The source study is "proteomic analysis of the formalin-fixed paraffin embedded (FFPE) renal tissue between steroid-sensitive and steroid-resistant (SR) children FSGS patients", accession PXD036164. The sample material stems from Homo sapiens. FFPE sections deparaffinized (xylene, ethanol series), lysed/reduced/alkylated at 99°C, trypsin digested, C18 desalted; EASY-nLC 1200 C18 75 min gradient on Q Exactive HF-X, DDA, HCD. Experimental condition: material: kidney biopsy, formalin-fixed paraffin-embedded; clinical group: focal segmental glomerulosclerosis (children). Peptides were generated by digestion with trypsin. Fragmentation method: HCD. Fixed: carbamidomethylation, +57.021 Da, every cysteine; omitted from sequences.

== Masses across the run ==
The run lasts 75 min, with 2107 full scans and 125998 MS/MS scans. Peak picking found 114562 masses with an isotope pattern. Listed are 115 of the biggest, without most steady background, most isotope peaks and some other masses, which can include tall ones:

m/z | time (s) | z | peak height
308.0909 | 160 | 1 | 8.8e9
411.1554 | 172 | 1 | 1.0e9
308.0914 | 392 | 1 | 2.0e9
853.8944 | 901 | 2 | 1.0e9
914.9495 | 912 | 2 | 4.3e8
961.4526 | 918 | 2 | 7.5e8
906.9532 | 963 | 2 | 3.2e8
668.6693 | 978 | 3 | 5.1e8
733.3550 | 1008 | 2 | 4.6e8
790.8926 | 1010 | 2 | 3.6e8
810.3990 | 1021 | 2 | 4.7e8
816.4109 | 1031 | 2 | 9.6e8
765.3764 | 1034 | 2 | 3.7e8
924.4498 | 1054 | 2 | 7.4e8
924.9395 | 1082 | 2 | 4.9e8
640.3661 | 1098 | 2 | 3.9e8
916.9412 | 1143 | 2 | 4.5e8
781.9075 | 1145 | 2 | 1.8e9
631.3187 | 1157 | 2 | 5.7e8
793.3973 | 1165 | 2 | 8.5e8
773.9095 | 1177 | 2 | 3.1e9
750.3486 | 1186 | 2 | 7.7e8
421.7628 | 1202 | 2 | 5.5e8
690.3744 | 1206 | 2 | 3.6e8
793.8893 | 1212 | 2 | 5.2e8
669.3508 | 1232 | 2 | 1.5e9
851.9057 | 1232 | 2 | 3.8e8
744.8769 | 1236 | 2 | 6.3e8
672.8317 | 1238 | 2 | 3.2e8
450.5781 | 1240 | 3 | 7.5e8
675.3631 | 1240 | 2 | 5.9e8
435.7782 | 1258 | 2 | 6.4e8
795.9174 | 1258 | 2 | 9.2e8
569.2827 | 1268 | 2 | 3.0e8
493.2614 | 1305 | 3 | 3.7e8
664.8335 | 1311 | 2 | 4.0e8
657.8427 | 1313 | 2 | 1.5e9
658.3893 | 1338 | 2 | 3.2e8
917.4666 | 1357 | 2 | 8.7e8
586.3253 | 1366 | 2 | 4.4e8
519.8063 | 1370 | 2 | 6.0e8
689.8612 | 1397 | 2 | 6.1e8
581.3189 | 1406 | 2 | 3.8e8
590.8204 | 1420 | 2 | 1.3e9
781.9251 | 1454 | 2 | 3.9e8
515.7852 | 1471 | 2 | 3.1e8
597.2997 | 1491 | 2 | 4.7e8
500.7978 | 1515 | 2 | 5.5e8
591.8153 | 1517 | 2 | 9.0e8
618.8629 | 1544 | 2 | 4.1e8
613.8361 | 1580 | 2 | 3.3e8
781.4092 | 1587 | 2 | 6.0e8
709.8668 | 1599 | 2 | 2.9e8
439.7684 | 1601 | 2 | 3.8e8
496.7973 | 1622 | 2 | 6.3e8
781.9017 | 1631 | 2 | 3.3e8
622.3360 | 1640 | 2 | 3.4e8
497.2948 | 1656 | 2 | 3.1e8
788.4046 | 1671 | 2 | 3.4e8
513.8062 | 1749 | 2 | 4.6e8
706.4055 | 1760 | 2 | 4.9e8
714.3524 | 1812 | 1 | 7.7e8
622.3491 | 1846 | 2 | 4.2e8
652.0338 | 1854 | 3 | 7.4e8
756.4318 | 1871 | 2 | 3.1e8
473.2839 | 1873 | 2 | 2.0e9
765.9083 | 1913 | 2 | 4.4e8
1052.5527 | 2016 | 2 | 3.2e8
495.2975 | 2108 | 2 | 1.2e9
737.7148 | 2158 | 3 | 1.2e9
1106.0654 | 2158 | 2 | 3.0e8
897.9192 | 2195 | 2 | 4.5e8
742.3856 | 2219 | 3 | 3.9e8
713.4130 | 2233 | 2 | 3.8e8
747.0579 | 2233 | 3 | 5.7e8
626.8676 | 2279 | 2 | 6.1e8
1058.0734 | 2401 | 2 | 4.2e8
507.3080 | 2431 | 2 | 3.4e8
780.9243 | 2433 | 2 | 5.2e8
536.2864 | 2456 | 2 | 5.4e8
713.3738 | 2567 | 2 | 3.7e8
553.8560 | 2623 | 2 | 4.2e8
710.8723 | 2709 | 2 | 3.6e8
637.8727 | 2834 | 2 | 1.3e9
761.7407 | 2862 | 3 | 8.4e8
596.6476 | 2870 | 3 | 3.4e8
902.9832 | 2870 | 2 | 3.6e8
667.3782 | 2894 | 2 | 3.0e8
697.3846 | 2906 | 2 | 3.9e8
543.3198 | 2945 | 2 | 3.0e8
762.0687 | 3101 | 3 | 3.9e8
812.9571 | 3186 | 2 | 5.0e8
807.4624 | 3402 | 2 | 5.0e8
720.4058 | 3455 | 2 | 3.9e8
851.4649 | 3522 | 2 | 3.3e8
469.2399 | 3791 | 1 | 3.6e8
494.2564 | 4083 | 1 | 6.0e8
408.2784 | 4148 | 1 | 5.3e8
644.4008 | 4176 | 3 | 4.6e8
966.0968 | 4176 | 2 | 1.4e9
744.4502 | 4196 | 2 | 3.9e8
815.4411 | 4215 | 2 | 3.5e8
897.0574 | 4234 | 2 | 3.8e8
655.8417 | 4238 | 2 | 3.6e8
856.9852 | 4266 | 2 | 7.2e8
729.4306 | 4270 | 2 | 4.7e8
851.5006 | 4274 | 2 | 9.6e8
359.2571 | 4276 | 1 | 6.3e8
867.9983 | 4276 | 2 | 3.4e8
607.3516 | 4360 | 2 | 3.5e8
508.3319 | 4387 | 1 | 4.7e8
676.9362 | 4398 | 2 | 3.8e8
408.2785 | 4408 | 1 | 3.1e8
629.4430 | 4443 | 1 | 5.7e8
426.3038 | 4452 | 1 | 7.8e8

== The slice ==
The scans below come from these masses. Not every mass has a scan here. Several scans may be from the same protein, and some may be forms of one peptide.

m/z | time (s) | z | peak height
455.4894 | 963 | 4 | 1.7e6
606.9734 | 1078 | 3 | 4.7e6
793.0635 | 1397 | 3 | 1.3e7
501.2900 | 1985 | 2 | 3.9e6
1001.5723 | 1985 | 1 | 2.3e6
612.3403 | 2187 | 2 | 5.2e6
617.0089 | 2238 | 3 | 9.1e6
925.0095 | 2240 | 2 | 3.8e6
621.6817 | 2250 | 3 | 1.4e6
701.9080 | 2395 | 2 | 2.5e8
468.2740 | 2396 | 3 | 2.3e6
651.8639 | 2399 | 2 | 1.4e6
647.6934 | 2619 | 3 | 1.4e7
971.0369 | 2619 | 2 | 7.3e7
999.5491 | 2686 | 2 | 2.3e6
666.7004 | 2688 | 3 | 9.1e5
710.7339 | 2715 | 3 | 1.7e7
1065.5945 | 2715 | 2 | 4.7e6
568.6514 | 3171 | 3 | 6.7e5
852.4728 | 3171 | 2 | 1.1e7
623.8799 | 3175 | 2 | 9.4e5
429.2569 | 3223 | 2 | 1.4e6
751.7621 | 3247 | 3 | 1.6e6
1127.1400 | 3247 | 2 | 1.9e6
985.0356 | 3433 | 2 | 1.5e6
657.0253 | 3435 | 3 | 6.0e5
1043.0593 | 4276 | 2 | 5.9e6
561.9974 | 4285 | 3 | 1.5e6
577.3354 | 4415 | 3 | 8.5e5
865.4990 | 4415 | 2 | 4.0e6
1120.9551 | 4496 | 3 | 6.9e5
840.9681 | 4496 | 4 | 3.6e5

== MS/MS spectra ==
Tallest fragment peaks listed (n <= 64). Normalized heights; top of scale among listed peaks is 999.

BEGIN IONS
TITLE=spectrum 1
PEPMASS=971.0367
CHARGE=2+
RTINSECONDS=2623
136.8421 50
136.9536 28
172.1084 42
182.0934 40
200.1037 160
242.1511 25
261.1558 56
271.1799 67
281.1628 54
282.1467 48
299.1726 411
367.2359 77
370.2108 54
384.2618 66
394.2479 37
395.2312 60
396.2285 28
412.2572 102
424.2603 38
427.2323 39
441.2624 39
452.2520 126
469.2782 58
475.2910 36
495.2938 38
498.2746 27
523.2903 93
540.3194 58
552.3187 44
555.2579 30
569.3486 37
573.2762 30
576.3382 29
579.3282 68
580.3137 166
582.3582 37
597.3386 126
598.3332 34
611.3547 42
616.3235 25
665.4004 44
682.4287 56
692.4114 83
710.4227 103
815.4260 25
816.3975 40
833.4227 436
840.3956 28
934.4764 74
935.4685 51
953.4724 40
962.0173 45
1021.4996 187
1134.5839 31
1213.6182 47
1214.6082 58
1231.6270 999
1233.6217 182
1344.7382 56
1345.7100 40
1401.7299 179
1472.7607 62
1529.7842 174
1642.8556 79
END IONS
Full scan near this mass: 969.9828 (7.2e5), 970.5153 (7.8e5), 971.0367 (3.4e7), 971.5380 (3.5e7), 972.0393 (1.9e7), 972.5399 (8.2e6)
Explained peaks:
- 172.1084: a2+
- 182.0934: b2-H2O+
- 200.1037: b2+
- 242.1511: LGA internal
- 261.1558: y2+
- 271.1799: a3+
- 281.1628: b3-H2O+
- 282.1467: b3-NH3+
- 299.1726: b3+
- 384.2618: a4+
- 394.2479: b4-H2O+
- 395.2312: b4-NH3+
- 412.2572: b4+
- 452.2520: b5-NH3+
- 469.2782: b5+
- 475.2910: y4+
- 523.2903: b6-NH3+
- 540.3194: b6+
- 573.2762: PCTTI internal
- 576.3382: y5+
- 579.3282: b7-H2O+
- 580.3137: b7-NH3+
- 597.3386: b7+
- 616.3235: y11++
- 682.4287: a8+
- 692.4114: b8-H2O+
- 710.4227: b8+
- 816.3975: y7-NH3+
- 833.4227: y7+
- 934.4764: y8+
- 962.0173: precursor-H2O++
- 1021.4996: y9+
- 1134.5839: y10+
- 1213.6182: y11-H2O+
- 1214.6082: y11-NH3+
- 1231.6270: y11+
- 1344.7382: y12+
- 1401.7299: y13+
- 1472.7607: y14+
- 1529.7842: y15+
Rank 1: QAVLGAGLPISTPCTTINK
Assignment confidence: 99%
Also possible: none in contention
Protein: Acetyl-CoA acetyltransferase, mitochondrial (ACAT1, P24752)

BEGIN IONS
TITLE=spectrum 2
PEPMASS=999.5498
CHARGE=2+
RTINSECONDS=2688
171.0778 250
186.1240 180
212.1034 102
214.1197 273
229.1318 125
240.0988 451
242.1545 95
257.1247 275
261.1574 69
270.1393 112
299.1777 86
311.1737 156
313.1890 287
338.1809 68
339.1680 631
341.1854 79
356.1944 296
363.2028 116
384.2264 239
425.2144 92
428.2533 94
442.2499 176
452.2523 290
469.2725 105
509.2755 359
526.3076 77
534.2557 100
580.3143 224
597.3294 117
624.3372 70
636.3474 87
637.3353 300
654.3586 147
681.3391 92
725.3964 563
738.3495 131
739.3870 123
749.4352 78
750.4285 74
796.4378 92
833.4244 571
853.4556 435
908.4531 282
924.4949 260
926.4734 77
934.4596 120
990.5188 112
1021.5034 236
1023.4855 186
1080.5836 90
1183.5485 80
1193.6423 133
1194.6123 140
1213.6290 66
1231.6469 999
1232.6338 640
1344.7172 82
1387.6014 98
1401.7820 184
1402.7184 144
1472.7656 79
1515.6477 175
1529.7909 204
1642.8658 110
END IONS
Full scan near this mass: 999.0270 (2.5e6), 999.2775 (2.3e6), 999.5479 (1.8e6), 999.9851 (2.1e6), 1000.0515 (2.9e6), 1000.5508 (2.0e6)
Explained peaks: none made
Rank 1: none found

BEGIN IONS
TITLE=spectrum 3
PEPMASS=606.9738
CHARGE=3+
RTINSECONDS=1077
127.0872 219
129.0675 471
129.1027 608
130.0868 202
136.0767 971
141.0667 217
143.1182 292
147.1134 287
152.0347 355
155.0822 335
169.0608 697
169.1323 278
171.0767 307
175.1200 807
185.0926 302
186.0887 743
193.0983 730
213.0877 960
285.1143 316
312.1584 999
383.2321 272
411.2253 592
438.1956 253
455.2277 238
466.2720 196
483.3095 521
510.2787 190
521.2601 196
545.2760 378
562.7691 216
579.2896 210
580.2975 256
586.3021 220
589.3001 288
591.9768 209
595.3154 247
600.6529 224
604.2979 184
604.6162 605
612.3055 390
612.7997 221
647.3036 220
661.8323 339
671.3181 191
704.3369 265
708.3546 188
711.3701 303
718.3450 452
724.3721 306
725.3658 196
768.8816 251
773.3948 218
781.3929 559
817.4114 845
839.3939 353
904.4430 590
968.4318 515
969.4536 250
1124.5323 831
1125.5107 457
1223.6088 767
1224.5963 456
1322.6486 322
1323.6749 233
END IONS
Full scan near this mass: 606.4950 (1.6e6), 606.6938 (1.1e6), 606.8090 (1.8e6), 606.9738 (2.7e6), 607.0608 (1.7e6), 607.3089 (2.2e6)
Explained peaks:
- 136.0767: imm(Y)
- 169.0608: b2-NH3+
- 175.1200: y1+
- 186.0887: b2+
- 312.1584: PDV internal
- 411.2253: PDVV internal
- 466.2720: y3+
- 545.2760: y13+++
- 562.7691: y8++
- 579.2896: b6-NH3+
- 595.3154: y4+
- 612.3055: y9++
- 612.7997: b11++
- 661.8323: y10++
- 711.3701: y11++
- 724.3721: y5+
- 768.8816: y12++
- 817.4114: y13++
- 839.3939: y6+
- 968.4318: y7+
- 1124.5323: y8+
- 1223.6088: y9+
- 1224.5963: b11+
- 1322.6486: y10+
Rank 1: GQPDVVVK[+27.9949]EDEEYKR
Assignment confidence: 90%
Also possible: none in contention
Protein: Acetyl-CoA acetyltransferase, mitochondrial (ACAT1, P24752)

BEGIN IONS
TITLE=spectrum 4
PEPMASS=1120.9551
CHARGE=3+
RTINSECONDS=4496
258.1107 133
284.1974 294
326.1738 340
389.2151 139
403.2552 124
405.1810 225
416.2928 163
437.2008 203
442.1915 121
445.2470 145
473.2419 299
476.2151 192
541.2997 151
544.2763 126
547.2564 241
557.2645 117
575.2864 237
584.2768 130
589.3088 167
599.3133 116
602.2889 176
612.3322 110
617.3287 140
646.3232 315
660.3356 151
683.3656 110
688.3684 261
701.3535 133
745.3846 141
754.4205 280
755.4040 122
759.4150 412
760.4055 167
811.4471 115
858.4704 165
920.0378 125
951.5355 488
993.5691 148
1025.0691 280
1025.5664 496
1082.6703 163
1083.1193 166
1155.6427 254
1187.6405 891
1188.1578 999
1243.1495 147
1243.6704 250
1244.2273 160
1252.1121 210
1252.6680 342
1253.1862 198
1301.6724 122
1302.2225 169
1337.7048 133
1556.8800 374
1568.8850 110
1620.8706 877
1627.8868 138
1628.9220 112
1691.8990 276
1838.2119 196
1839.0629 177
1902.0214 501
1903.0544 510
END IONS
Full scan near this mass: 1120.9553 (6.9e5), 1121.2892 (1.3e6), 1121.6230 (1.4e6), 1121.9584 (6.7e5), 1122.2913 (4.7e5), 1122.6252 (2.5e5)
Explained peaks:
- 284.1974: b3+
- 389.2151: VAFA internal
- 405.1810: ASM[+15.9949]V internal
- 416.2928: y4+
- 473.2419: PIDF internal
- 599.3133: b6-H2O+
- 617.3287: b6+
- 688.3684: b7+
- 759.4150: b8+
- 858.4704: b9+
- 951.5355: y18++
- 1025.0691: y19++
- 1025.5664: y19++ isotope
- 1187.6405: y22++
- 1243.1495: y23-H2O++
- 1243.6704: y23-NH3++
- 1620.8706: y15+
Rank 1: IVAFADAAVEPIDFPIAPVYAASM[+15.9949]VLK[+14.0157]DVGLK
Assignment confidence: 20%
Also possible: IVAFADAAVEPIDFPIAPVYAASM[+15.9949]VLKD[+14.0157]VGLK (5%)
Too few site-determining ions to place the modification firmly.
Protein: Acetyl-CoA acetyltransferase, mitochondrial (ACAT1, P24752), if the peptide is right

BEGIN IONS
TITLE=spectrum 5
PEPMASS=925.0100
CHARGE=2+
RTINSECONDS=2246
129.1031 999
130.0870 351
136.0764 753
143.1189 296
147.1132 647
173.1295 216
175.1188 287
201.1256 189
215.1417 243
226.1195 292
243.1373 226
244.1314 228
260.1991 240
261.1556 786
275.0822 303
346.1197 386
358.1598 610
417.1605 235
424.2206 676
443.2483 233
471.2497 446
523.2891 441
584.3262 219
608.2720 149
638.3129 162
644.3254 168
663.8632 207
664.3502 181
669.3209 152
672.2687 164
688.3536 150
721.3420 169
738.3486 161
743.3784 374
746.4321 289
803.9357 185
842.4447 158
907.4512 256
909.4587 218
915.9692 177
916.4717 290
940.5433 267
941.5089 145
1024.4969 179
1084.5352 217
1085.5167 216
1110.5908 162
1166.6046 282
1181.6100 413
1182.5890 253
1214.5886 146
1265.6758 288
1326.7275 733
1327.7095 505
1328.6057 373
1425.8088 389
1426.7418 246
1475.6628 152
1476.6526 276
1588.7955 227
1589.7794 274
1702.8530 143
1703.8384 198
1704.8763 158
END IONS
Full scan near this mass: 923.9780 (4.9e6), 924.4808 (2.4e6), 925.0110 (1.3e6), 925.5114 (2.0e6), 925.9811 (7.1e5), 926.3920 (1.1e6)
Explained peaks:
- 129.1031: y1-H2O+
- 130.0870: y1-NH3+
- 136.0764: imm(Y)
- 147.1132: y1+
- 215.1417: a2+
- 243.1373: b2+
- 244.1314: y2-NH3+
- 261.1556: y2+
- 358.1598: b3+
- 424.2206: y3+
- 443.2483: a4+
- 471.2497: b4+
- 523.2891: y4+
- 584.3262: b5+
- 638.3129: y5+
- 663.8632: b12++
- 721.3420: y6-H2O+
- 746.4321: y13++
- 803.9357: y14++
- 909.4587: y8+
- 916.4717: precursor-NH3++
- 940.5433: b8+
- 1024.4969: y9+
- 1166.6046: y10+
- 1265.6758: y11+
- 1326.7275: b12+
- 1425.8088: b13+
Rank 1: LEDLIVK[+14.0157]DGLTDVYNK
Assignment confidence: 90%
Also possible: none in contention
Protein: Acetyl-CoA acetyltransferase, mitochondrial (ACAT1, P24752)

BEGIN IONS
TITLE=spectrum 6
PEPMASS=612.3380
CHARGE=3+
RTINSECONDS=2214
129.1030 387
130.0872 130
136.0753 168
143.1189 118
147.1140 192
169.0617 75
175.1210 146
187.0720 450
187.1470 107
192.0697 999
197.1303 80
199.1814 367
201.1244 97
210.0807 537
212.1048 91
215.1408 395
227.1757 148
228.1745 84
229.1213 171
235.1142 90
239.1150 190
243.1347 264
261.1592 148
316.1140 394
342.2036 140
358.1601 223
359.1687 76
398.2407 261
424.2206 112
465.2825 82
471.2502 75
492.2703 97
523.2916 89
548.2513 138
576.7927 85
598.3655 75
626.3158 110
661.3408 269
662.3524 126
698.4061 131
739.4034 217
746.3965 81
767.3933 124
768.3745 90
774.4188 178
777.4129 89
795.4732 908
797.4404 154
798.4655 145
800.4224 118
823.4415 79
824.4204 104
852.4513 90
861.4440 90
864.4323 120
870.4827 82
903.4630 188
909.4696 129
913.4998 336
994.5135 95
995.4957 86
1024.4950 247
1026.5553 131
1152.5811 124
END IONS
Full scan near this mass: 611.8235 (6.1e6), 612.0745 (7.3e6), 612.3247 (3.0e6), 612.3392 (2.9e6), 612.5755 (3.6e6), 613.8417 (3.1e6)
Relative to scan 5, this peptide measures about 14.01 Da lighter. The peaks in common include scan 5's b3+, b4+, y1+, y2+, y3+, y4+, y8+ and y9+. Moved by the same mass: that scan's y10+ to 1152.5811.
Explained peaks:
- 129.1030: y1-H2O+
- 130.0872: y1-NH3+
- 136.0753: imm(Y)
- 147.1140: y1+
- 215.1408: a2+
- 243.1347: b2+
- 261.1592: y2+
- 342.2036: DLI internal
- 358.1601: b3+
- 424.2206: y3+
- 471.2502: b4+
- 492.2703: b9++
- 523.2916: y4+
- 576.7927: y10++
- 739.4034: y13++
- 852.4513: y7+
- 861.4440: y15++
- 909.4696: y8+
- 1024.4950: y9+
- 1152.5811: y10+
Rank 1: LEDLIVKDGLTDVYNK
Assignment confidence: 99%
Also possible: none in contention
Protein: Acetyl-CoA acetyltransferase, mitochondrial (ACAT1, P24752)
Further peaks fit a co-eluting peptide: RFDEILEASDGIM[+15.9949]VAR, 3+, precursor 613.31. Ions: y1+ 175.1210, b4+ 548.2513, b6+ 774.4188, y8+ 864.4323, b7+ 903.4630

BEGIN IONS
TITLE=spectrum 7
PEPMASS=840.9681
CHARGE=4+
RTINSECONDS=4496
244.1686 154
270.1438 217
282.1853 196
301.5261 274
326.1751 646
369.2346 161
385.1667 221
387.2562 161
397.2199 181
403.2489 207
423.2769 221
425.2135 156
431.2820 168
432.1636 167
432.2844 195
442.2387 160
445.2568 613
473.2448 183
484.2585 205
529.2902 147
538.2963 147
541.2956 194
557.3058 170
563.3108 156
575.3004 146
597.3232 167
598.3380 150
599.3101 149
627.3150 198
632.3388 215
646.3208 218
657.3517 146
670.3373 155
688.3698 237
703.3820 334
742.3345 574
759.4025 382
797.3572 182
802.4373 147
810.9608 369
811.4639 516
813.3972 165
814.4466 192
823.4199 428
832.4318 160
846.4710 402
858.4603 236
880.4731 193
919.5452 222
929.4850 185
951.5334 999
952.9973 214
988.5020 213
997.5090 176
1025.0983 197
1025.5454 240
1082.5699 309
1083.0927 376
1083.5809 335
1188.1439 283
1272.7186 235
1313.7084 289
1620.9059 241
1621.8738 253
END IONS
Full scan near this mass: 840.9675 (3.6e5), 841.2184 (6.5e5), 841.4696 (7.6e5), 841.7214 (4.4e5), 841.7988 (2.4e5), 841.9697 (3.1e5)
Explained peaks:
- 599.3101: b6-H2O+
- 688.3698: b7+
- 759.4025: b8+
- 802.4373: y15-NH3++
- 810.9608: y15++
- 811.4639: y15++ isotope
- 846.4710: y16++
- 858.4603: b9+
- 919.5452: y18-CH4SO++
- 951.5334: y18++
- 1082.5699: y20++
- 1620.9059: y15+
Rank 1: IVAFADAAVEPIDFPIAPVYAASM[+15.9949]VLK[+14.0157]DVGLK
Assignment confidence: 20%
Also possible: IVAFADAAVEPIDFPIAPVYAASM[+15.9949]VLKD[+14.0157]VGLK (5%)
Too few site-determining ions to place the modification firmly.
Protein: Acetyl-CoA acetyltransferase, mitochondrial (ACAT1, P24752), if the peptide is right

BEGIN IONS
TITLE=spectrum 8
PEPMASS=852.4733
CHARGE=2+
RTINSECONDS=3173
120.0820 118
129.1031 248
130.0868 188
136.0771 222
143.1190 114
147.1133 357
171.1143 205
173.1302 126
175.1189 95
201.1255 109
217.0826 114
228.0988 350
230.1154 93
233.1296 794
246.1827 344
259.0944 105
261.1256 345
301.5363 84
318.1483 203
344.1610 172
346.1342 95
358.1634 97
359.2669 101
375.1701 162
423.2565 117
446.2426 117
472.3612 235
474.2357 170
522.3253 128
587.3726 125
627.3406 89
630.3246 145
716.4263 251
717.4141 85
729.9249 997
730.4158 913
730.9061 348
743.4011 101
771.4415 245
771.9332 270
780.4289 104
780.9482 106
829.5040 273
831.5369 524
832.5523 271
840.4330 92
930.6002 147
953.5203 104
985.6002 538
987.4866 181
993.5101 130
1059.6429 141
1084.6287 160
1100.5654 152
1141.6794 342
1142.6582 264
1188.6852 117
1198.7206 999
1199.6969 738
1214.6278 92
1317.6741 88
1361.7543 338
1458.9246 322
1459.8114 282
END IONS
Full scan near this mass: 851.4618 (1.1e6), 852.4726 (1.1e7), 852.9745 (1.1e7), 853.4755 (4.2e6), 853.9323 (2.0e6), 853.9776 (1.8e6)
Explained peaks:
- 129.1031: y1-H2O+
- 130.0868: y1-NH3+
- 136.0771: imm(Y)
- 147.1133: y1+
- 228.0988: b3-H2O+
- 246.1827: y2+
- 318.1483: PYG internal
- 358.1634: LED internal
- 359.2669: y3+
- 375.1701: PYGG internal
- 474.2357: PYGGV internal
- 587.3726: y5+
- 630.3246: PYGGVK[+27.9949] internal
- 716.4263: y6+
- 729.9249: y13++
- 771.4415: y14-H2O++
- 771.9332: y14-NH3++
- 780.4289: y14++
- 829.5040: y7+
- 985.6002: y8+
- 1141.6794: y10+
- 1198.7206: y11+
- 1361.7543: y12+
Rank 1: GSTPYGGVK[+27.9949]LEDLIVK
Assignment confidence: 90%
Also possible: none in contention
Protein: Acetyl-CoA acetyltransferase, mitochondrial (ACAT1, P24752)

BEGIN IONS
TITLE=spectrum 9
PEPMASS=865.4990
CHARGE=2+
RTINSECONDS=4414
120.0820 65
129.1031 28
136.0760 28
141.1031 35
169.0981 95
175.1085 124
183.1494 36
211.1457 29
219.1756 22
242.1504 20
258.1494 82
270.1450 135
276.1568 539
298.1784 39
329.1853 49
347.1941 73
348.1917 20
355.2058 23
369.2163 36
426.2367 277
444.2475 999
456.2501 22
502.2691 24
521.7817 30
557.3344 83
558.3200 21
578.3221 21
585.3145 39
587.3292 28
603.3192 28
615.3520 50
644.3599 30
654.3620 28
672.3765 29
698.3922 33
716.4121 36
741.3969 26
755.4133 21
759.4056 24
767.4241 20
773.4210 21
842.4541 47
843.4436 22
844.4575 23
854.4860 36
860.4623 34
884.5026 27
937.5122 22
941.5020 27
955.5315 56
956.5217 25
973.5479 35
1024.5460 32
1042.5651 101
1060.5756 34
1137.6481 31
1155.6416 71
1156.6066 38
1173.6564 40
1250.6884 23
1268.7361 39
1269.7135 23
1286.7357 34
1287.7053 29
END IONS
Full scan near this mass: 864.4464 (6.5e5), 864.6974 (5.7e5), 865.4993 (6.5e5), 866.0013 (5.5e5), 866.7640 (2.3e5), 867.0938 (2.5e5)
Explained peaks:
- 120.0820: imm(F)
- 141.1031: PA-CO internal
- 169.0981: PA internal
- 175.1085: y1+
- 183.1494: PI-CO internal
- 211.1457: PI internal
- 258.1494: y2-H2O+
- 270.1450: PAT internal
- 276.1568: y2+
- 329.1853: y3-H2O+
- 347.1941: y3+
- 348.1917: SFL internal
- 369.2163: b4+
- 426.2367: y4-H2O+
- 444.2475: y4+
- 456.2501: b5+
- 502.2691: PIGSF internal
- 557.3344: y5+
- 585.3145: b6-H2O+
- 603.3192: b6+
- 615.3520: PIGSFL internal
- 672.3765: y13-H2O++
- 698.3922: b7-H2O+
- 716.4121: b7+
- 755.4133: b8-H2O+
- 773.4210: b8+
- 842.4541: b9-H2O+
- 860.4623: b9+
- 955.5315: b10-H2O+
- 973.5479: b10+
- 1042.5651: b11-H2O+
- 1060.5756: b11+
- 1155.6416: b12-H2O+
- 1173.6564: b12+
- 1268.7361: b13-H2O+
- 1286.7357: b13+
Rank 1: TPIGSFLGSLSLLPATK[+27.9949]
Assignment confidence: 90%
Also possible: none in contention
Protein: Acetyl-CoA acetyltransferase, mitochondrial (ACAT1, P24752)

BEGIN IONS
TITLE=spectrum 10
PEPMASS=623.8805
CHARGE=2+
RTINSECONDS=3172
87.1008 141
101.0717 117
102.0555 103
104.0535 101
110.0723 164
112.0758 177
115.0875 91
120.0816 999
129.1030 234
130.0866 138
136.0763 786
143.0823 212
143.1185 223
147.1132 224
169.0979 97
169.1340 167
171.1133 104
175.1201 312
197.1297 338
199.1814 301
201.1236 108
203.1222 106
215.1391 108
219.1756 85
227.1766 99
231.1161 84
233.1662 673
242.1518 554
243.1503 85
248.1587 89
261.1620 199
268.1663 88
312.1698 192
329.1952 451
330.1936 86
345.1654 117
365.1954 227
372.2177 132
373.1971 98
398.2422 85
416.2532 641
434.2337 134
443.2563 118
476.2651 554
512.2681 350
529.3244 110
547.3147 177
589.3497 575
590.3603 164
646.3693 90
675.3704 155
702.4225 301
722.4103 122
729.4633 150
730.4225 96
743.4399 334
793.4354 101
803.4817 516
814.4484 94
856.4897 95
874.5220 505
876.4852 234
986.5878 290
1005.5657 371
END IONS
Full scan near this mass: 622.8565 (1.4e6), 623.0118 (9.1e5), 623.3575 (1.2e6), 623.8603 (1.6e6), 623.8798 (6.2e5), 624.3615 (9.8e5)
Explained peaks:
- 120.0816: imm(F)
- 129.1030: y1-H2O+
- 130.0866: y1-NH3+
- 147.1132: y1+
- 233.1662: a2+
- 243.1503: b2-H2O+
- 248.1587: y2+
- 261.1620: b2+
- 398.2422: y4-H2O+
- 416.2532: y4+
- 529.3244: y5+
- 729.4633: y7+
- 986.5878: y10+
Rank 1: FLGSLSLLPATK
Assignment confidence: 99%
Also possible: none in contention
Protein: Acetyl-CoA acetyltransferase, mitochondrial (ACAT1, P24752)

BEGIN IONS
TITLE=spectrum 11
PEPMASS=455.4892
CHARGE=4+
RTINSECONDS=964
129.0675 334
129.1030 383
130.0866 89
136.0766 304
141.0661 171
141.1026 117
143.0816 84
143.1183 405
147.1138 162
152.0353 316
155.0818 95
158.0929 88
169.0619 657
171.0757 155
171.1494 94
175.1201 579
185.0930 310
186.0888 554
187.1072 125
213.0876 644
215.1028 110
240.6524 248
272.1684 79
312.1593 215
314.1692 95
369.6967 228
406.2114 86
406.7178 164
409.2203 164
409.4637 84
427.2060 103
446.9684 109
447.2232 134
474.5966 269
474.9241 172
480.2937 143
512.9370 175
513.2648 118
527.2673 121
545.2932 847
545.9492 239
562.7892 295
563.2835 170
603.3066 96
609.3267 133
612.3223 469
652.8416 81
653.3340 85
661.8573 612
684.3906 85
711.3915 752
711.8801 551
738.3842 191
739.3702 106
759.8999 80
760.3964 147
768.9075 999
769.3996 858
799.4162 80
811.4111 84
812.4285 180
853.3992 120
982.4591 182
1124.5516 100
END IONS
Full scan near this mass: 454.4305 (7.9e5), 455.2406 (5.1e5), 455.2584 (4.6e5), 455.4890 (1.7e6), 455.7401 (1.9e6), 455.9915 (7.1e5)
The same neutral mass as scan 3, at another charge, but 2 min earlier. A modification may sit on another residue here, which would move the fragments between the two sites. The peaks in common include that scan's b2+, y1+ and y8+.
Explained peaks:
- 136.0766: imm(Y)
- 158.0929: a2+
- 169.0619: b2-NH3+
- 175.1201: y1+
- 185.0930: PD-CO internal
- 186.0888: b2+
- 187.1072: DV-CO internal
- 213.0876: PD internal
- 215.1028: DV internal
- 240.6524: y3++
- 312.1593: PDV internal
- 369.6967: y5++
- 409.2203: y13++++
- 427.2060: y6++
- 474.5966: y11+++
- 480.2937: y3+
- 512.9370: y12+++
- 545.2932: y13+++
- 562.7892: y8++
- 603.3066: y9-H2O++
- 612.3223: y9++
- 652.8416: y10-H2O++
- 653.3340: y10-NH3++
- 661.8573: y10++
- 711.3915: y11++
- 738.3842: y5+
- 759.8999: y12-H2O++
- 760.3964: y12-NH3++
- 768.9075: y12++
- 853.3992: y6+
- 982.4591: y7+
- 1124.5516: y8+
Rank 1: GQPDVVVK[+14.0157]EDEEYK[+14.0157]R
Assignment confidence: 85%
Also possible: none in contention
Protein: Acetyl-CoA acetyltransferase, mitochondrial (ACAT1, P24752)

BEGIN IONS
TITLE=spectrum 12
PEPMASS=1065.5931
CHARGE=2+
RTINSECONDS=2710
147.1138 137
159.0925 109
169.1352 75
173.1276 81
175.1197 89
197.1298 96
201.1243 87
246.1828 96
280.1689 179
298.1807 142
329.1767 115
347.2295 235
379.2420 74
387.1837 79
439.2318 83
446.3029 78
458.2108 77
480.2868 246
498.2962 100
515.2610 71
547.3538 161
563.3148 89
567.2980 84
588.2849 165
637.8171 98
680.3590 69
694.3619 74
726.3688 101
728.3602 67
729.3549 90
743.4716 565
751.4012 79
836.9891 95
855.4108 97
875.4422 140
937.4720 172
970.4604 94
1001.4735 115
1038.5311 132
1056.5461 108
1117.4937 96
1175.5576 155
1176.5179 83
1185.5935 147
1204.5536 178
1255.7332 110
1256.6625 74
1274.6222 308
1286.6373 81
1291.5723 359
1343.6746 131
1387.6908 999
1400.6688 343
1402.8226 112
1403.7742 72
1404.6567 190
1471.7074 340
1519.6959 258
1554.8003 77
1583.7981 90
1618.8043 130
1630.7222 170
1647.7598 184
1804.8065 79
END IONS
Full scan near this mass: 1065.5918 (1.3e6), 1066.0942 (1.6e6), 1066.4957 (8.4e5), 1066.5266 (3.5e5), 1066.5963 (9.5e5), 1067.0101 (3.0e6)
Explained peaks:
- 147.1138: y1+
- 159.0925: imm(W)
- 246.1828: y2+
- 280.1689: PVT-H2O internal
- 298.1807: PVT internal
- 347.2295: y3+
- 446.3029: y4+
- 458.2108: b4+
- 498.2962: PVTVT internal
- 547.3538: y5+
- 588.2849: b11++
- 637.8171: b12++
- 694.3619: b13++
- 728.3602: b7+
- 743.4716: y7+
- 836.9891: y16++
- 875.4422: b8+
- 1175.5576: b11+
- 1255.7332: y12+
- 1274.6222: b12+
- 1387.6908: b13+
- 1402.8226: y13+
- 1583.7981: b15+
Rank 1: AAWEAGK[+14.0157]FGNEVIPVTVTVK
Assignment confidence: 85%
Also possible: none in contention
Protein: Acetyl-CoA acetyltransferase, mitochondrial (ACAT1, P24752)

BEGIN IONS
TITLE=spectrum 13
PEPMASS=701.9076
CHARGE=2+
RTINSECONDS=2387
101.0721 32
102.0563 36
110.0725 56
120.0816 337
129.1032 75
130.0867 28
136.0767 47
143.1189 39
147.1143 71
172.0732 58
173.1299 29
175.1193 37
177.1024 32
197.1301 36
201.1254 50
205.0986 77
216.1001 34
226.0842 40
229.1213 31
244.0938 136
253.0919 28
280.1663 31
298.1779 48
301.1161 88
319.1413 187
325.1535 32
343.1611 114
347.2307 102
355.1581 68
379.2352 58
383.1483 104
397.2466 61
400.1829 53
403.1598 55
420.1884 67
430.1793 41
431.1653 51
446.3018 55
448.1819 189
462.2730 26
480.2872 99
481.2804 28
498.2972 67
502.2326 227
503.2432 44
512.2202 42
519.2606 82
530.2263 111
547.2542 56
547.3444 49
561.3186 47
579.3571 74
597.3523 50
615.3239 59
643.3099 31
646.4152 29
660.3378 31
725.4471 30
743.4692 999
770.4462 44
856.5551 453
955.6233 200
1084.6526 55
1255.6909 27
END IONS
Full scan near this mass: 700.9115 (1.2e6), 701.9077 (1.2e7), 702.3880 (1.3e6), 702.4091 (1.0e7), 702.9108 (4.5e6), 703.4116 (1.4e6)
Compared with scan 12, the neutral mass is about 727.37 Da lighter. Recurring here: that scan's y1+, y3+, y4+, y5+ and y7+. Shifted by that mass: scan 12's b11+ to 448.1819 (b4+ here), b12+ to 547.2542 (b5+ here).
Explained peaks:
- 102.0563: imm(E)
- 120.0816: imm(F)
- 129.1032: y1-H2O+
- 130.0867: y1-NH3+
- 147.1143: y1+
- 172.0732: GN internal
- 173.1299: VT-CO internal
- 177.1024: a2+
- 197.1301: PV internal
- 201.1254: VT internal
- 205.0986: b2+
- 216.1001: NE-CO internal
- 226.0842: NE-H2O internal
- 229.1213: EV internal
- 244.0938: NE internal
- 280.1663: PVT-H2O internal
- 298.1779: PVT internal
- 301.1161: GNE internal
- 319.1413: b3+
- 325.1535: NEV-H2O internal
- 343.1611: NEV internal
- 347.2307: y3+
- 397.2466: PVTV internal
- 400.1829: GNEV internal
- 420.1884: a4+
- 430.1793: b4-H2O+
- 446.3018: y4+
- 448.1819: b4+
- 498.2972: PVTVT internal
- 519.2606: a5+
- 530.2263: b5-NH3+
- 547.2542: b5+
- 547.3444: y5+
- 643.3099: b6-NH3+
- 646.4152: y6+
- 660.3378: b6+
- 743.4692: y7+
- 856.5551: y8+
- 955.6233: y9+
Rank 1: FGNEVIPVTVTVK
Assignment confidence: 99%
Also possible: none in contention
Protein: Acetyl-CoA acetyltransferase, mitochondrial (ACAT1, P24752)

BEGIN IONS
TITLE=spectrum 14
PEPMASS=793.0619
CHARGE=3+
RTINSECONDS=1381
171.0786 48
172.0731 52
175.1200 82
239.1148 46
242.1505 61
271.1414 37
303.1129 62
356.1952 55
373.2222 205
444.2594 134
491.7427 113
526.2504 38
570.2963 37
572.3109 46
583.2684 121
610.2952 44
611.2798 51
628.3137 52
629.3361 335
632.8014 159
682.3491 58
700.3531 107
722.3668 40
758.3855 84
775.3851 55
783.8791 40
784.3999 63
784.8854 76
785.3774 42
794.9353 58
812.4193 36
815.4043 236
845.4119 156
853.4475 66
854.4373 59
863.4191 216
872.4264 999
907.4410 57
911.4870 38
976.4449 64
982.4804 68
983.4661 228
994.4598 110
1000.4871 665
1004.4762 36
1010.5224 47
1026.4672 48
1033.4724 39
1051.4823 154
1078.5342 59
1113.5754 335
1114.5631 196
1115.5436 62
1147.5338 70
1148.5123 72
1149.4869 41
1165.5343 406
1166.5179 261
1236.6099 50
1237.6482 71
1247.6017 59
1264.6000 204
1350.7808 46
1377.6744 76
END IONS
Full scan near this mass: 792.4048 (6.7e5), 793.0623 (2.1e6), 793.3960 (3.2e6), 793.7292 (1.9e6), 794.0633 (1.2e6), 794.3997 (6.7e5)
Explained peaks:
- 172.0731: GN internal
- 175.1200: y1+
- 242.1505: LQ internal
- 271.1414: GNV internal
- 303.1129: MGN internal
- 356.1952: y3-NH3+
- 373.2222: y3+
- 444.2594: y4+
- 491.7427: y10-H2O++
- 526.2504: b9++
- 572.3109: y5+
- 583.2684: b10++
- 629.3361: y6+
- 632.8014: b11++
- 682.3491: b6-H2O+
- 700.3531: b6+
- 758.3855: y7+
- 815.4043: y8+
- 845.4119: b7-H2O+
- 863.4191: b7+
- 872.4264: y9+
- 976.4449: b8-H2O+
- 982.4804: y10-H2O+
- 983.4661: y10-NH3+
- 994.4598: b8+
- 1000.4871: y10+
- 1033.4724: b9-H2O+
- 1051.4823: b9+
- 1113.5754: y11+
- 1115.5436: y21-H2O++
- 1148.5123: b10-NH3+
- 1165.5343: b10+
- 1264.6000: b11+
- 1377.6744: b12+
Rank 1: EEVK[+14.0157]EAYMGNVLQGGEGQAPTR
Assignment confidence: 55%
Also possible: EEVKE[+14.0157]AYMGNVLQGGEGQAPTR (20%); E[+14.0157]EVKEAYMGNVLQGGEGQAPTR (5%); EE[+14.0157]VKEAYMGNVLQGGEGQAPTR (5%)
Too few site-determining ions to place the modification firmly.
Protein: Acetyl-CoA acetyltransferase, mitochondrial (ACAT1, P24752)

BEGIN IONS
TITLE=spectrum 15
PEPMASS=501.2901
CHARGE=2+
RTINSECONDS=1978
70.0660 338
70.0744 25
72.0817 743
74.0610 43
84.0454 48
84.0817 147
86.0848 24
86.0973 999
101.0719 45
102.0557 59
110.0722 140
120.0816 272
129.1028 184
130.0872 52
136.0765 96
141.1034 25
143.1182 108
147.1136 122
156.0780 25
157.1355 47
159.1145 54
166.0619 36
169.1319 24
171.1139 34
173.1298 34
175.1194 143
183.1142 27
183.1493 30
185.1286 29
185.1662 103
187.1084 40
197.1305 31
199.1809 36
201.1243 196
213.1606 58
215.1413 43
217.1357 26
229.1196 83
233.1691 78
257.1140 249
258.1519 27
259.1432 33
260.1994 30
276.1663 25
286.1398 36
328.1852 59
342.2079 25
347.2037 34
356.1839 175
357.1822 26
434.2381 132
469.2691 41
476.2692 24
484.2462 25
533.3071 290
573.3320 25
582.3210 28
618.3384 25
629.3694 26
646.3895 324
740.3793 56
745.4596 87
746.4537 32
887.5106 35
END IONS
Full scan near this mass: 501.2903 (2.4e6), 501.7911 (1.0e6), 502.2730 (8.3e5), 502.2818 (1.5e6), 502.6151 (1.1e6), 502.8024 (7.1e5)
Explained peaks:
- 72.0817: imm(V)
- 74.0610: imm(T)
- 84.0454: imm(E-H2O)
- 86.0973: imm(L/I)
- 102.0557: imm(E)
- 159.1145: VS-CO internal
- 175.1194: y1+
- 185.1662: VI-CO internal
- 187.1084: VS internal
- 213.1606: VI internal
- 229.1196: a2+
- 257.1140: b2+
- 259.1432: y2-NH3+
- 276.1663: y2+
- 328.1852: a3+
- 347.2037: y3+
- 356.1839: b3+
- 434.2381: y4+
- 469.2691: b4+
- 533.3071: y5+
- 629.3694: y6-NH3+
- 646.3895: y6+
- 745.4596: y7+
Rank 1: [+27.9949]-EVVIVSATR
Assignment confidence: 90%
Also possible: none in contention
Protein: Acetyl-CoA acetyltransferase, mitochondrial (ACAT1, P24752)

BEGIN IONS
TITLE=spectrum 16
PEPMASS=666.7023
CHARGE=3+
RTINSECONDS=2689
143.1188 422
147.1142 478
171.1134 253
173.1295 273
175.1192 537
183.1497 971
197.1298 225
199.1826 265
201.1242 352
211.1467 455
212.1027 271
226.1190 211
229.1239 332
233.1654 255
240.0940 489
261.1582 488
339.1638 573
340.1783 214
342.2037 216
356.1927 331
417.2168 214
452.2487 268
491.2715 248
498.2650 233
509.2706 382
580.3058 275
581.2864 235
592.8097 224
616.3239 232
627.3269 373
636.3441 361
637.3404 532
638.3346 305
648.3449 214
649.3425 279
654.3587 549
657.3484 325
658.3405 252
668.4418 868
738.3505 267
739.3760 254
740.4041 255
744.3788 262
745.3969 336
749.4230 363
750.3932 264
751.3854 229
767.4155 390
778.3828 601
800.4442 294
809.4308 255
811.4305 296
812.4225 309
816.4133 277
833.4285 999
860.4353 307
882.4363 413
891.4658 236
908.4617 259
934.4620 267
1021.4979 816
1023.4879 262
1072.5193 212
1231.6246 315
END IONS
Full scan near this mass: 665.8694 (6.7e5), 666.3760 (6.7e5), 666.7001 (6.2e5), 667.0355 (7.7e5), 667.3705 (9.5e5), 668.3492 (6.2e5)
Explained peaks: none made
Rank 1: unidentified

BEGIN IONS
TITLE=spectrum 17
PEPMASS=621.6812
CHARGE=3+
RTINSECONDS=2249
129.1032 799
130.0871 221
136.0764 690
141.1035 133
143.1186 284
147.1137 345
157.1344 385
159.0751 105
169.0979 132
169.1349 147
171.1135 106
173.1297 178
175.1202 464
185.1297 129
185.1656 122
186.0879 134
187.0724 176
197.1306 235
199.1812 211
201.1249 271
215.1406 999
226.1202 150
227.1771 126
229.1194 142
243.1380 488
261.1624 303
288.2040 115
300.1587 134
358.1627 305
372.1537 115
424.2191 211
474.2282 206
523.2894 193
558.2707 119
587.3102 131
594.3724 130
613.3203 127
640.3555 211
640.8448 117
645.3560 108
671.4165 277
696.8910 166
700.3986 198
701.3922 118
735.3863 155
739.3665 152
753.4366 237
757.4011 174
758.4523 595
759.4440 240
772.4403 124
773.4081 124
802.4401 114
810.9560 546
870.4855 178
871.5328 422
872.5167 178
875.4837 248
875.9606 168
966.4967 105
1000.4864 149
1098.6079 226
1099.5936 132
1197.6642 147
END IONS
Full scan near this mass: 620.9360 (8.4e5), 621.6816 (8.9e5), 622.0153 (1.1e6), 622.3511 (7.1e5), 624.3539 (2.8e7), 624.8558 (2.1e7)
Explained peaks: none made
Rank 1: unassigned

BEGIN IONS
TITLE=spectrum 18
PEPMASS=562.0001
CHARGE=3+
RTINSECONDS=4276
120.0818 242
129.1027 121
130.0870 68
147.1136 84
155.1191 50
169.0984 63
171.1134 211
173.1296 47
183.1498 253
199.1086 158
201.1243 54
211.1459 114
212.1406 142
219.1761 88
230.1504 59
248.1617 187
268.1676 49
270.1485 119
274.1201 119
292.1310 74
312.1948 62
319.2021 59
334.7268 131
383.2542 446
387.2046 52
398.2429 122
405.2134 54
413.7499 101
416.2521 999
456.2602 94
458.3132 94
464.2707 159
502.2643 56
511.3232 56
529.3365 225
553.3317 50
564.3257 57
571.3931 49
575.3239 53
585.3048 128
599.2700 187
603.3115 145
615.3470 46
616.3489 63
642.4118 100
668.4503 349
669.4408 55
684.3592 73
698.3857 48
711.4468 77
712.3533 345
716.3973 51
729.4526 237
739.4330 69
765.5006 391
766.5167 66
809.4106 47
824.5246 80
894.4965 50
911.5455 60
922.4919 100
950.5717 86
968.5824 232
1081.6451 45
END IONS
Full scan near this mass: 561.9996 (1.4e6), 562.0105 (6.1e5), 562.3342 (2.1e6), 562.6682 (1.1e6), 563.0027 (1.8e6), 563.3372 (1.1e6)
Against scan 10, this peptide measures about 437.23 Da heavier. Shared peaks include scan 10's y1+, y2+, y4+, y5+ and y7+.
Explained peaks:
- 120.0818: imm(F)
- 129.1027: y1-H2O+
- 130.0870: y1-NH3+
- 147.1136: y1+
- 169.0984: PA internal
- 171.1134: a2+
- 173.1296: LS-CO internal
- 183.1498: PI-CO internal
- 199.1086: b2+
- 201.1243: LS internal
- 211.1459: PI internal
- 230.1504: y2-H2O+
- 248.1617: y2+
- 268.1676: PIG internal
- 270.1485: S[-18.0106]LS internal
- 274.1201: GSF-H2O internal
- 292.1310: GSF internal
- 312.1948: b3+
- 319.2021: y3+
- 387.2046: FLGS[-18.0106] internal
- 398.2429: y4-H2O+
- 405.2134: IGSF internal
- 416.2521: y4+
- 502.2643: PIGSF internal
- 511.3232: y5-H2O+
- 529.3365: y5+
- 575.3239: a6+
- 585.3048: b6-H2O+
- 603.3115: b6+
- 642.4118: y6+
- 698.3857: b7-H2O+
- 711.4468: y7-H2O+
- 716.3973: b7+
- 729.4526: y7+
- 824.5246: y8-H2O+
- 911.5455: y9+
- 950.5717: y10-H2O+
- 968.5824: y10+
Rank 1: TPIGSFLGS[-18.0106]LSLLPATK
Assignment confidence: 65%
Also possible: TPIGSFLGSLS[-18.0106]LLPATK (20%)
Too few site-determining ions to place the modification firmly.
Protein: Acetyl-CoA acetyltransferase, mitochondrial (ACAT1, P24752), if the peptide is right

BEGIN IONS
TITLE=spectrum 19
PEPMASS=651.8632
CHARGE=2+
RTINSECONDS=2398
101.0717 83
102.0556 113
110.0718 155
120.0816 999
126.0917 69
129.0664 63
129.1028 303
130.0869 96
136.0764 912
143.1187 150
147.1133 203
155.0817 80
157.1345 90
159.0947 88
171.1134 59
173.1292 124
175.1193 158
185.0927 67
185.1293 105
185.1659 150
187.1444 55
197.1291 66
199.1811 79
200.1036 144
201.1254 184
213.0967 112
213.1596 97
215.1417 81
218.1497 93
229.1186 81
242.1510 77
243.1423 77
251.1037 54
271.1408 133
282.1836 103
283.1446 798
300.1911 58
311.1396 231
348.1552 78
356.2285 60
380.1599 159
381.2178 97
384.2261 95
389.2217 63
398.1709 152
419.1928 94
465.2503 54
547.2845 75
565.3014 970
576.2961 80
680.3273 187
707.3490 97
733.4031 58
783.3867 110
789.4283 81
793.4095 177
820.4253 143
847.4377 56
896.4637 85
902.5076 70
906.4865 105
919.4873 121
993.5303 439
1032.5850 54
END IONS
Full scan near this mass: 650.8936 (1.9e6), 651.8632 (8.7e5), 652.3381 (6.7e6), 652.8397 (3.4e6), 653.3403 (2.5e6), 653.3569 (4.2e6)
Explained peaks:
- 101.0717: a2+
- 129.0664: b2+
- 129.1028: y1-H2O+
- 130.0869: y1-NH3+
- 147.1133: y1+
- 200.1036: b3+
- 201.1254: y2-NH3+
- 218.1497: y2+
- 271.1408: b4+
- 356.2285: a5+
- 384.2261: b5+
- 576.2961: y6+
- 707.3490: y7+
- 820.4253: y8+
- 919.4873: y9+
- 1032.5850: y10+
Rank 1: GAAALVLMTADAAK
Assignment confidence: 99%
Also possible: none in contention
Protein: Acetyl-CoA acetyltransferase, mitochondrial (ACAT1, P24752)

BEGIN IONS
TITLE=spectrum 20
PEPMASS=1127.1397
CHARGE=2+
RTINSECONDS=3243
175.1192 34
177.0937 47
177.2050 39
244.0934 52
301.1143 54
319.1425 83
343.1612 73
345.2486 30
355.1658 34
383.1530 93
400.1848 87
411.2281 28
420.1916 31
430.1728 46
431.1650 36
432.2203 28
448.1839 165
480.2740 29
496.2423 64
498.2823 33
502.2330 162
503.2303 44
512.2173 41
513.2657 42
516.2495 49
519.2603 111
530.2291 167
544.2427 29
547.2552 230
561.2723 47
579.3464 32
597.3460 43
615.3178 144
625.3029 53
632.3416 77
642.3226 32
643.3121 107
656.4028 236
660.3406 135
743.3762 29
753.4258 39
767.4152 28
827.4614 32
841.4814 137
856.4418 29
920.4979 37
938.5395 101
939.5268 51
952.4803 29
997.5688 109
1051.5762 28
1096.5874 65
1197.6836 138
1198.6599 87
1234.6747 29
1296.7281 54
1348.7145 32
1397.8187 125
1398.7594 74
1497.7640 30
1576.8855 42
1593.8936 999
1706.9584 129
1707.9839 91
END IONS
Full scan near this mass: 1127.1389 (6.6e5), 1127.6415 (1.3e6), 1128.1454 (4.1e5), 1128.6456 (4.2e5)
Compared with scan 13, this peptide measures about 850.46 Da heavier. The peaks in common include that scan's b3+, b4+, b5+ and b6+. Shifted by that mass: that scan's y1+ to 997.5688 (y9+ here), y3+ to 1197.6836 (y11+ here), y5+ to 1397.8187 (y13+ here).
Explained peaks:
- 244.0934: NE internal
- 301.1143: GNE internal
- 319.1425: b3+
- 343.1612: NEV internal
- 345.2486: y3+
- 400.1848: GNEV internal
- 411.2281: PDVV internal
- 420.1916: a4+
- 430.1728: b4-H2O+
- 448.1839: b4+
- 519.2603: a5+
- 530.2291: b5-NH3+
- 547.2552: b5+
- 632.3416: a6+
- 642.3226: b6-H2O+
- 643.3121: b6-NH3+
- 656.4028: y6+
- 660.3406: b6+
- 767.4152: y7-NH3+
- 841.4814: y8+
- 856.4418: b8+
- 997.5688: y9+
- 1197.6836: y11+
- 1296.7281: y12+
- 1397.8187: y13+
- 1576.8855: y15-NH3+
- 1593.8936: y15+
Rank 1: FGNEVIPVTVTVK[+27.9949]GQPDVVVK
Assignment confidence: 90%
Also possible: none in contention
Protein: Acetyl-CoA acetyltransferase, mitochondrial (ACAT1, P24752)

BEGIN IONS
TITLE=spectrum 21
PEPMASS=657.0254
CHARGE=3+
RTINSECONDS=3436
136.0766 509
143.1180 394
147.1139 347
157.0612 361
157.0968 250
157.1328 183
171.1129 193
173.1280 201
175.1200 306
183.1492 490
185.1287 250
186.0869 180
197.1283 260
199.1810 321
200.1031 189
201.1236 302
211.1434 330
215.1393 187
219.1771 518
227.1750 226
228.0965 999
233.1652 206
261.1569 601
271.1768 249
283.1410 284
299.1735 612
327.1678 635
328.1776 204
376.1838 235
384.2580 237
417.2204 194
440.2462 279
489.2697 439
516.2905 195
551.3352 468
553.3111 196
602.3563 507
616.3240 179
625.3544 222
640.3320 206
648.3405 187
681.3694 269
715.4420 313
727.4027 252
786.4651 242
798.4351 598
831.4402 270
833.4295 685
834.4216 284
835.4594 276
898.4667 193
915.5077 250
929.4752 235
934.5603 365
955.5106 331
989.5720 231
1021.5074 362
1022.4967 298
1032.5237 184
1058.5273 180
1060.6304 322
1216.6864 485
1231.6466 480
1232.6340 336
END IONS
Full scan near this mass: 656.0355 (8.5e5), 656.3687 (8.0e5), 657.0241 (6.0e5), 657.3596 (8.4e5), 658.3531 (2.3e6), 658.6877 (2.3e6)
Against scan 1, the neutral mass is about 28.00 Da heavier. Recurring here: scan 1's y2+, y7+, y9+, y11+ and y11++. Shifted by that mass: that scan's b2+ to 228.0965, b3+ to 327.1678, b4+ to 440.2462.
Explained peaks:
- 147.1139: y1+
- 157.0612: b1+
- 186.0869: GAG internal
- 200.1031: a2+
- 228.0965: b2+
- 261.1569: y2+
- 299.1735: a3+
- 327.1678: b3+
- 417.2204: y7++
- 440.2462: b4+
- 616.3240: y11++
- 833.4295: y7+
- 835.4594: b9+
- 1021.5074: y9+
- 1231.6466: y11+
Rank 1: [+27.9949]-QAVLGAGLPISTPCTTINK
Assignment confidence: 90%
Also possible: none in contention
Protein: Acetyl-CoA acetyltransferase, mitochondrial (ACAT1, P24752)

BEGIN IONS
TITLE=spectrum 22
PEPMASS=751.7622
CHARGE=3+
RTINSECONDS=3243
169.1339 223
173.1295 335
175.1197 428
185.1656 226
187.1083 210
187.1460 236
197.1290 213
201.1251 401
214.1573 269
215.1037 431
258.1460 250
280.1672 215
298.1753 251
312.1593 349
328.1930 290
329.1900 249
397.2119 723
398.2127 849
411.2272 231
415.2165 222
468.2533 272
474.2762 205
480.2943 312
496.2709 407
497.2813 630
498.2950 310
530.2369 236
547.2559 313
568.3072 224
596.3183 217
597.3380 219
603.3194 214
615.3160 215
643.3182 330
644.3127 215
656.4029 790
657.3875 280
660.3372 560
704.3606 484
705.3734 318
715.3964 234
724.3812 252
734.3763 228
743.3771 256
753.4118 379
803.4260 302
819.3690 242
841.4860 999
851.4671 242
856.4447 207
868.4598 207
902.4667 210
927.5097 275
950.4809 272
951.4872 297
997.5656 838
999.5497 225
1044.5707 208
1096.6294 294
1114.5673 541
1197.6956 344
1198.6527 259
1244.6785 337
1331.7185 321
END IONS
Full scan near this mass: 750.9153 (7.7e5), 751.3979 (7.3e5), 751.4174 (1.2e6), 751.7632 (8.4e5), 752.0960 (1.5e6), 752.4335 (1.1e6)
Explained peaks:
- 173.1295: y3++
- 280.1672: PVT-H2O internal
- 298.1753: PVT internal
- 312.1593: PDV internal
- 411.2272: PDVV internal
- 498.2950: PVTVT internal
- 530.2369: b5-NH3+
- 547.2559: b5+
- 643.3182: b6-NH3+
- 656.4029: y6+
- 660.3372: b6+
- 841.4860: y8+
- 856.4447: b8+
- 997.5656: y9+
- 1044.5707: y20-H2O++
- 1096.6294: y10+
- 1197.6956: y11+
Rank 1: FGNEVIPVTVTVK[+27.9949]GQPDVVVK
Assignment confidence: 40%
Also possible: none in contention
Protein: Acetyl-CoA acetyltransferase, mitochondrial (ACAT1, P24752), if the peptide is right

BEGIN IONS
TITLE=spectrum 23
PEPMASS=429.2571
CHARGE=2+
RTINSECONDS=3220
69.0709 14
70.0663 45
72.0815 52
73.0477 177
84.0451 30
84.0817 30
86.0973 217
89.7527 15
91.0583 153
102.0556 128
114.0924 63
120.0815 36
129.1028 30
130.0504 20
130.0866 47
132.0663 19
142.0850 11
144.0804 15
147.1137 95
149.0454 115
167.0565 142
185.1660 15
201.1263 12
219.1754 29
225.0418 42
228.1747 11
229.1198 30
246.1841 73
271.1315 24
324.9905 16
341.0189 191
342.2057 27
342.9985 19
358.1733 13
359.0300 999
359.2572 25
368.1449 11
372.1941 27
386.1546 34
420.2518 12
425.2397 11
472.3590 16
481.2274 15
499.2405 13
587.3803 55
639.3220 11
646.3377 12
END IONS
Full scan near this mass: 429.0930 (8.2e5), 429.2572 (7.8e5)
Compared with scan 8, the neutral mass is about 846.43 Da lighter. The peaks in common include scan 8's y1+, y2+ and y5+.
Explained peaks:
- 72.0815: imm(V)
- 84.0451: imm(E-H2O)
- 84.0817: imm(K-NH3)
- 86.0973: imm(L/I)
- 102.0556: imm(E)
- 114.0924: a1+
- 129.1028: y1-H2O+
- 130.0866: y1-NH3+
- 142.0850: b1+
- 147.1137: y1+
- 246.1841: y2+
- 271.1315: b2+
- 342.2057: DLI internal
- 368.1449: b3-H2O+
- 386.1546: b3+
- 420.2518: precursor-H2O++
- 472.3590: y4+
- 481.2274: b4-H2O+
- 499.2405: b4+
- 587.3803: y5+
Rank 1: [+27.9949]-LEDLIVK
Assignment confidence: 75%
Also possible: none in contention
Protein: Acetyl-CoA acetyltransferase, mitochondrial (ACAT1, P24752), if the peptide is right

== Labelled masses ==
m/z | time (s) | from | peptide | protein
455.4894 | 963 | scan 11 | GQPDVVVK[+14.0157]EDEEYK[+14.0157]R | ACAT1
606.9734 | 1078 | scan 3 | GQPDVVVK[+27.9949]EDEEYKR | ACAT1
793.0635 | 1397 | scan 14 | EEVK[+14.0157]EAYMGNVLQGGEGQAPTR (site uncertain) | ACAT1
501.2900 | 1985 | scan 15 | [+27.9949]-EVVIVSATR | ACAT1
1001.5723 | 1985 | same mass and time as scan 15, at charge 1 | [+27.9949]-EVVIVSATR | ACAT1
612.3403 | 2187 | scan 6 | LEDLIVKDGLTDVYNK | ACAT1
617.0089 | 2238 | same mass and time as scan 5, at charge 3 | LEDLIVK[+14.0157]DGLTDVYNK | ACAT1
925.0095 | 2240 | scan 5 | LEDLIVK[+14.0157]DGLTDVYNK | ACAT1
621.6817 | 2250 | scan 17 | unknown | -
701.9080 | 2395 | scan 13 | FGNEVIPVTVTVK | ACAT1
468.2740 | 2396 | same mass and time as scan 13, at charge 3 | FGNEVIPVTVTVK | ACAT1
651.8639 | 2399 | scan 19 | GAAALVLMTADAAK | ACAT1
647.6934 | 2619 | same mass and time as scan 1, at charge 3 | QAVLGAGLPISTPCTTINK | ACAT1
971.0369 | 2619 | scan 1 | QAVLGAGLPISTPCTTINK | ACAT1
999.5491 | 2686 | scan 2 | unknown | -
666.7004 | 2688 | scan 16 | unknown | -
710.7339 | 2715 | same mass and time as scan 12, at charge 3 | AAWEAGK[+14.0157]FGNEVIPVTVTVK | ACAT1
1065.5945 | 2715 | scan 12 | AAWEAGK[+14.0157]FGNEVIPVTVTVK | ACAT1
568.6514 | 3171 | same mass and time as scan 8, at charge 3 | GSTPYGGVK[+27.9949]LEDLIVK | ACAT1
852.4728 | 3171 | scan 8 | GSTPYGGVK[+27.9949]LEDLIVK | ACAT1
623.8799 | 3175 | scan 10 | FLGSLSLLPATK | ACAT1
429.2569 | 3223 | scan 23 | [+27.9949]-LEDLIVK (uncertain) | ACAT1, if the peptide is right
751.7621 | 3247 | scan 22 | FGNEVIPVTVTVK[+27.9949]GQPDVVVK (only a guess) | ACAT1, if the peptide is right
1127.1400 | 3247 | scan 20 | FGNEVIPVTVTVK[+27.9949]GQPDVVVK | ACAT1
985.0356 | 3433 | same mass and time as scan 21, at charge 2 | [+27.9949]-QAVLGAGLPISTPCTTINK | ACAT1
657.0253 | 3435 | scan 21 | [+27.9949]-QAVLGAGLPISTPCTTINK | ACAT1
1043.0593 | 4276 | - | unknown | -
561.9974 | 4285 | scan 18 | TPIGSFLGS[-18.0106]LSLLPATK (uncertain) | ACAT1, if the peptide is right
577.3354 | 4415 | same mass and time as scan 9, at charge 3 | TPIGSFLGSLSLLPATK[+27.9949] | ACAT1
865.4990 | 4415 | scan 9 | TPIGSFLGSLSLLPATK[+27.9949] | ACAT1
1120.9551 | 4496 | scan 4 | IVAFADAAVEPIDFPIAPVYAASM[+15.9949]VLK[+14.0157]DVGLK (only a guess) | ACAT1, if the peptide is right
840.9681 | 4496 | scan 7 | IVAFADAAVEPIDFPIAPVYAASM[+15.9949]VLK[+14.0157]DVGLK (only a guess) | ACAT1, if the peptide is right

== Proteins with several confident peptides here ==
- Scans 1, 3, 5, 6, 8, 9, 10, 11, 12, 13, 14, 15, 19, 20 and 21: 12 peptides of Acetyl-CoA acetyltransferase, mitochondrial (ACAT1, P24752). These scans cover residues 41-66, 84-124, 166-190, 224-258 and 289-302 of its 427 residues. Scans 4, 7, 18, 22 and 23 may belong here too.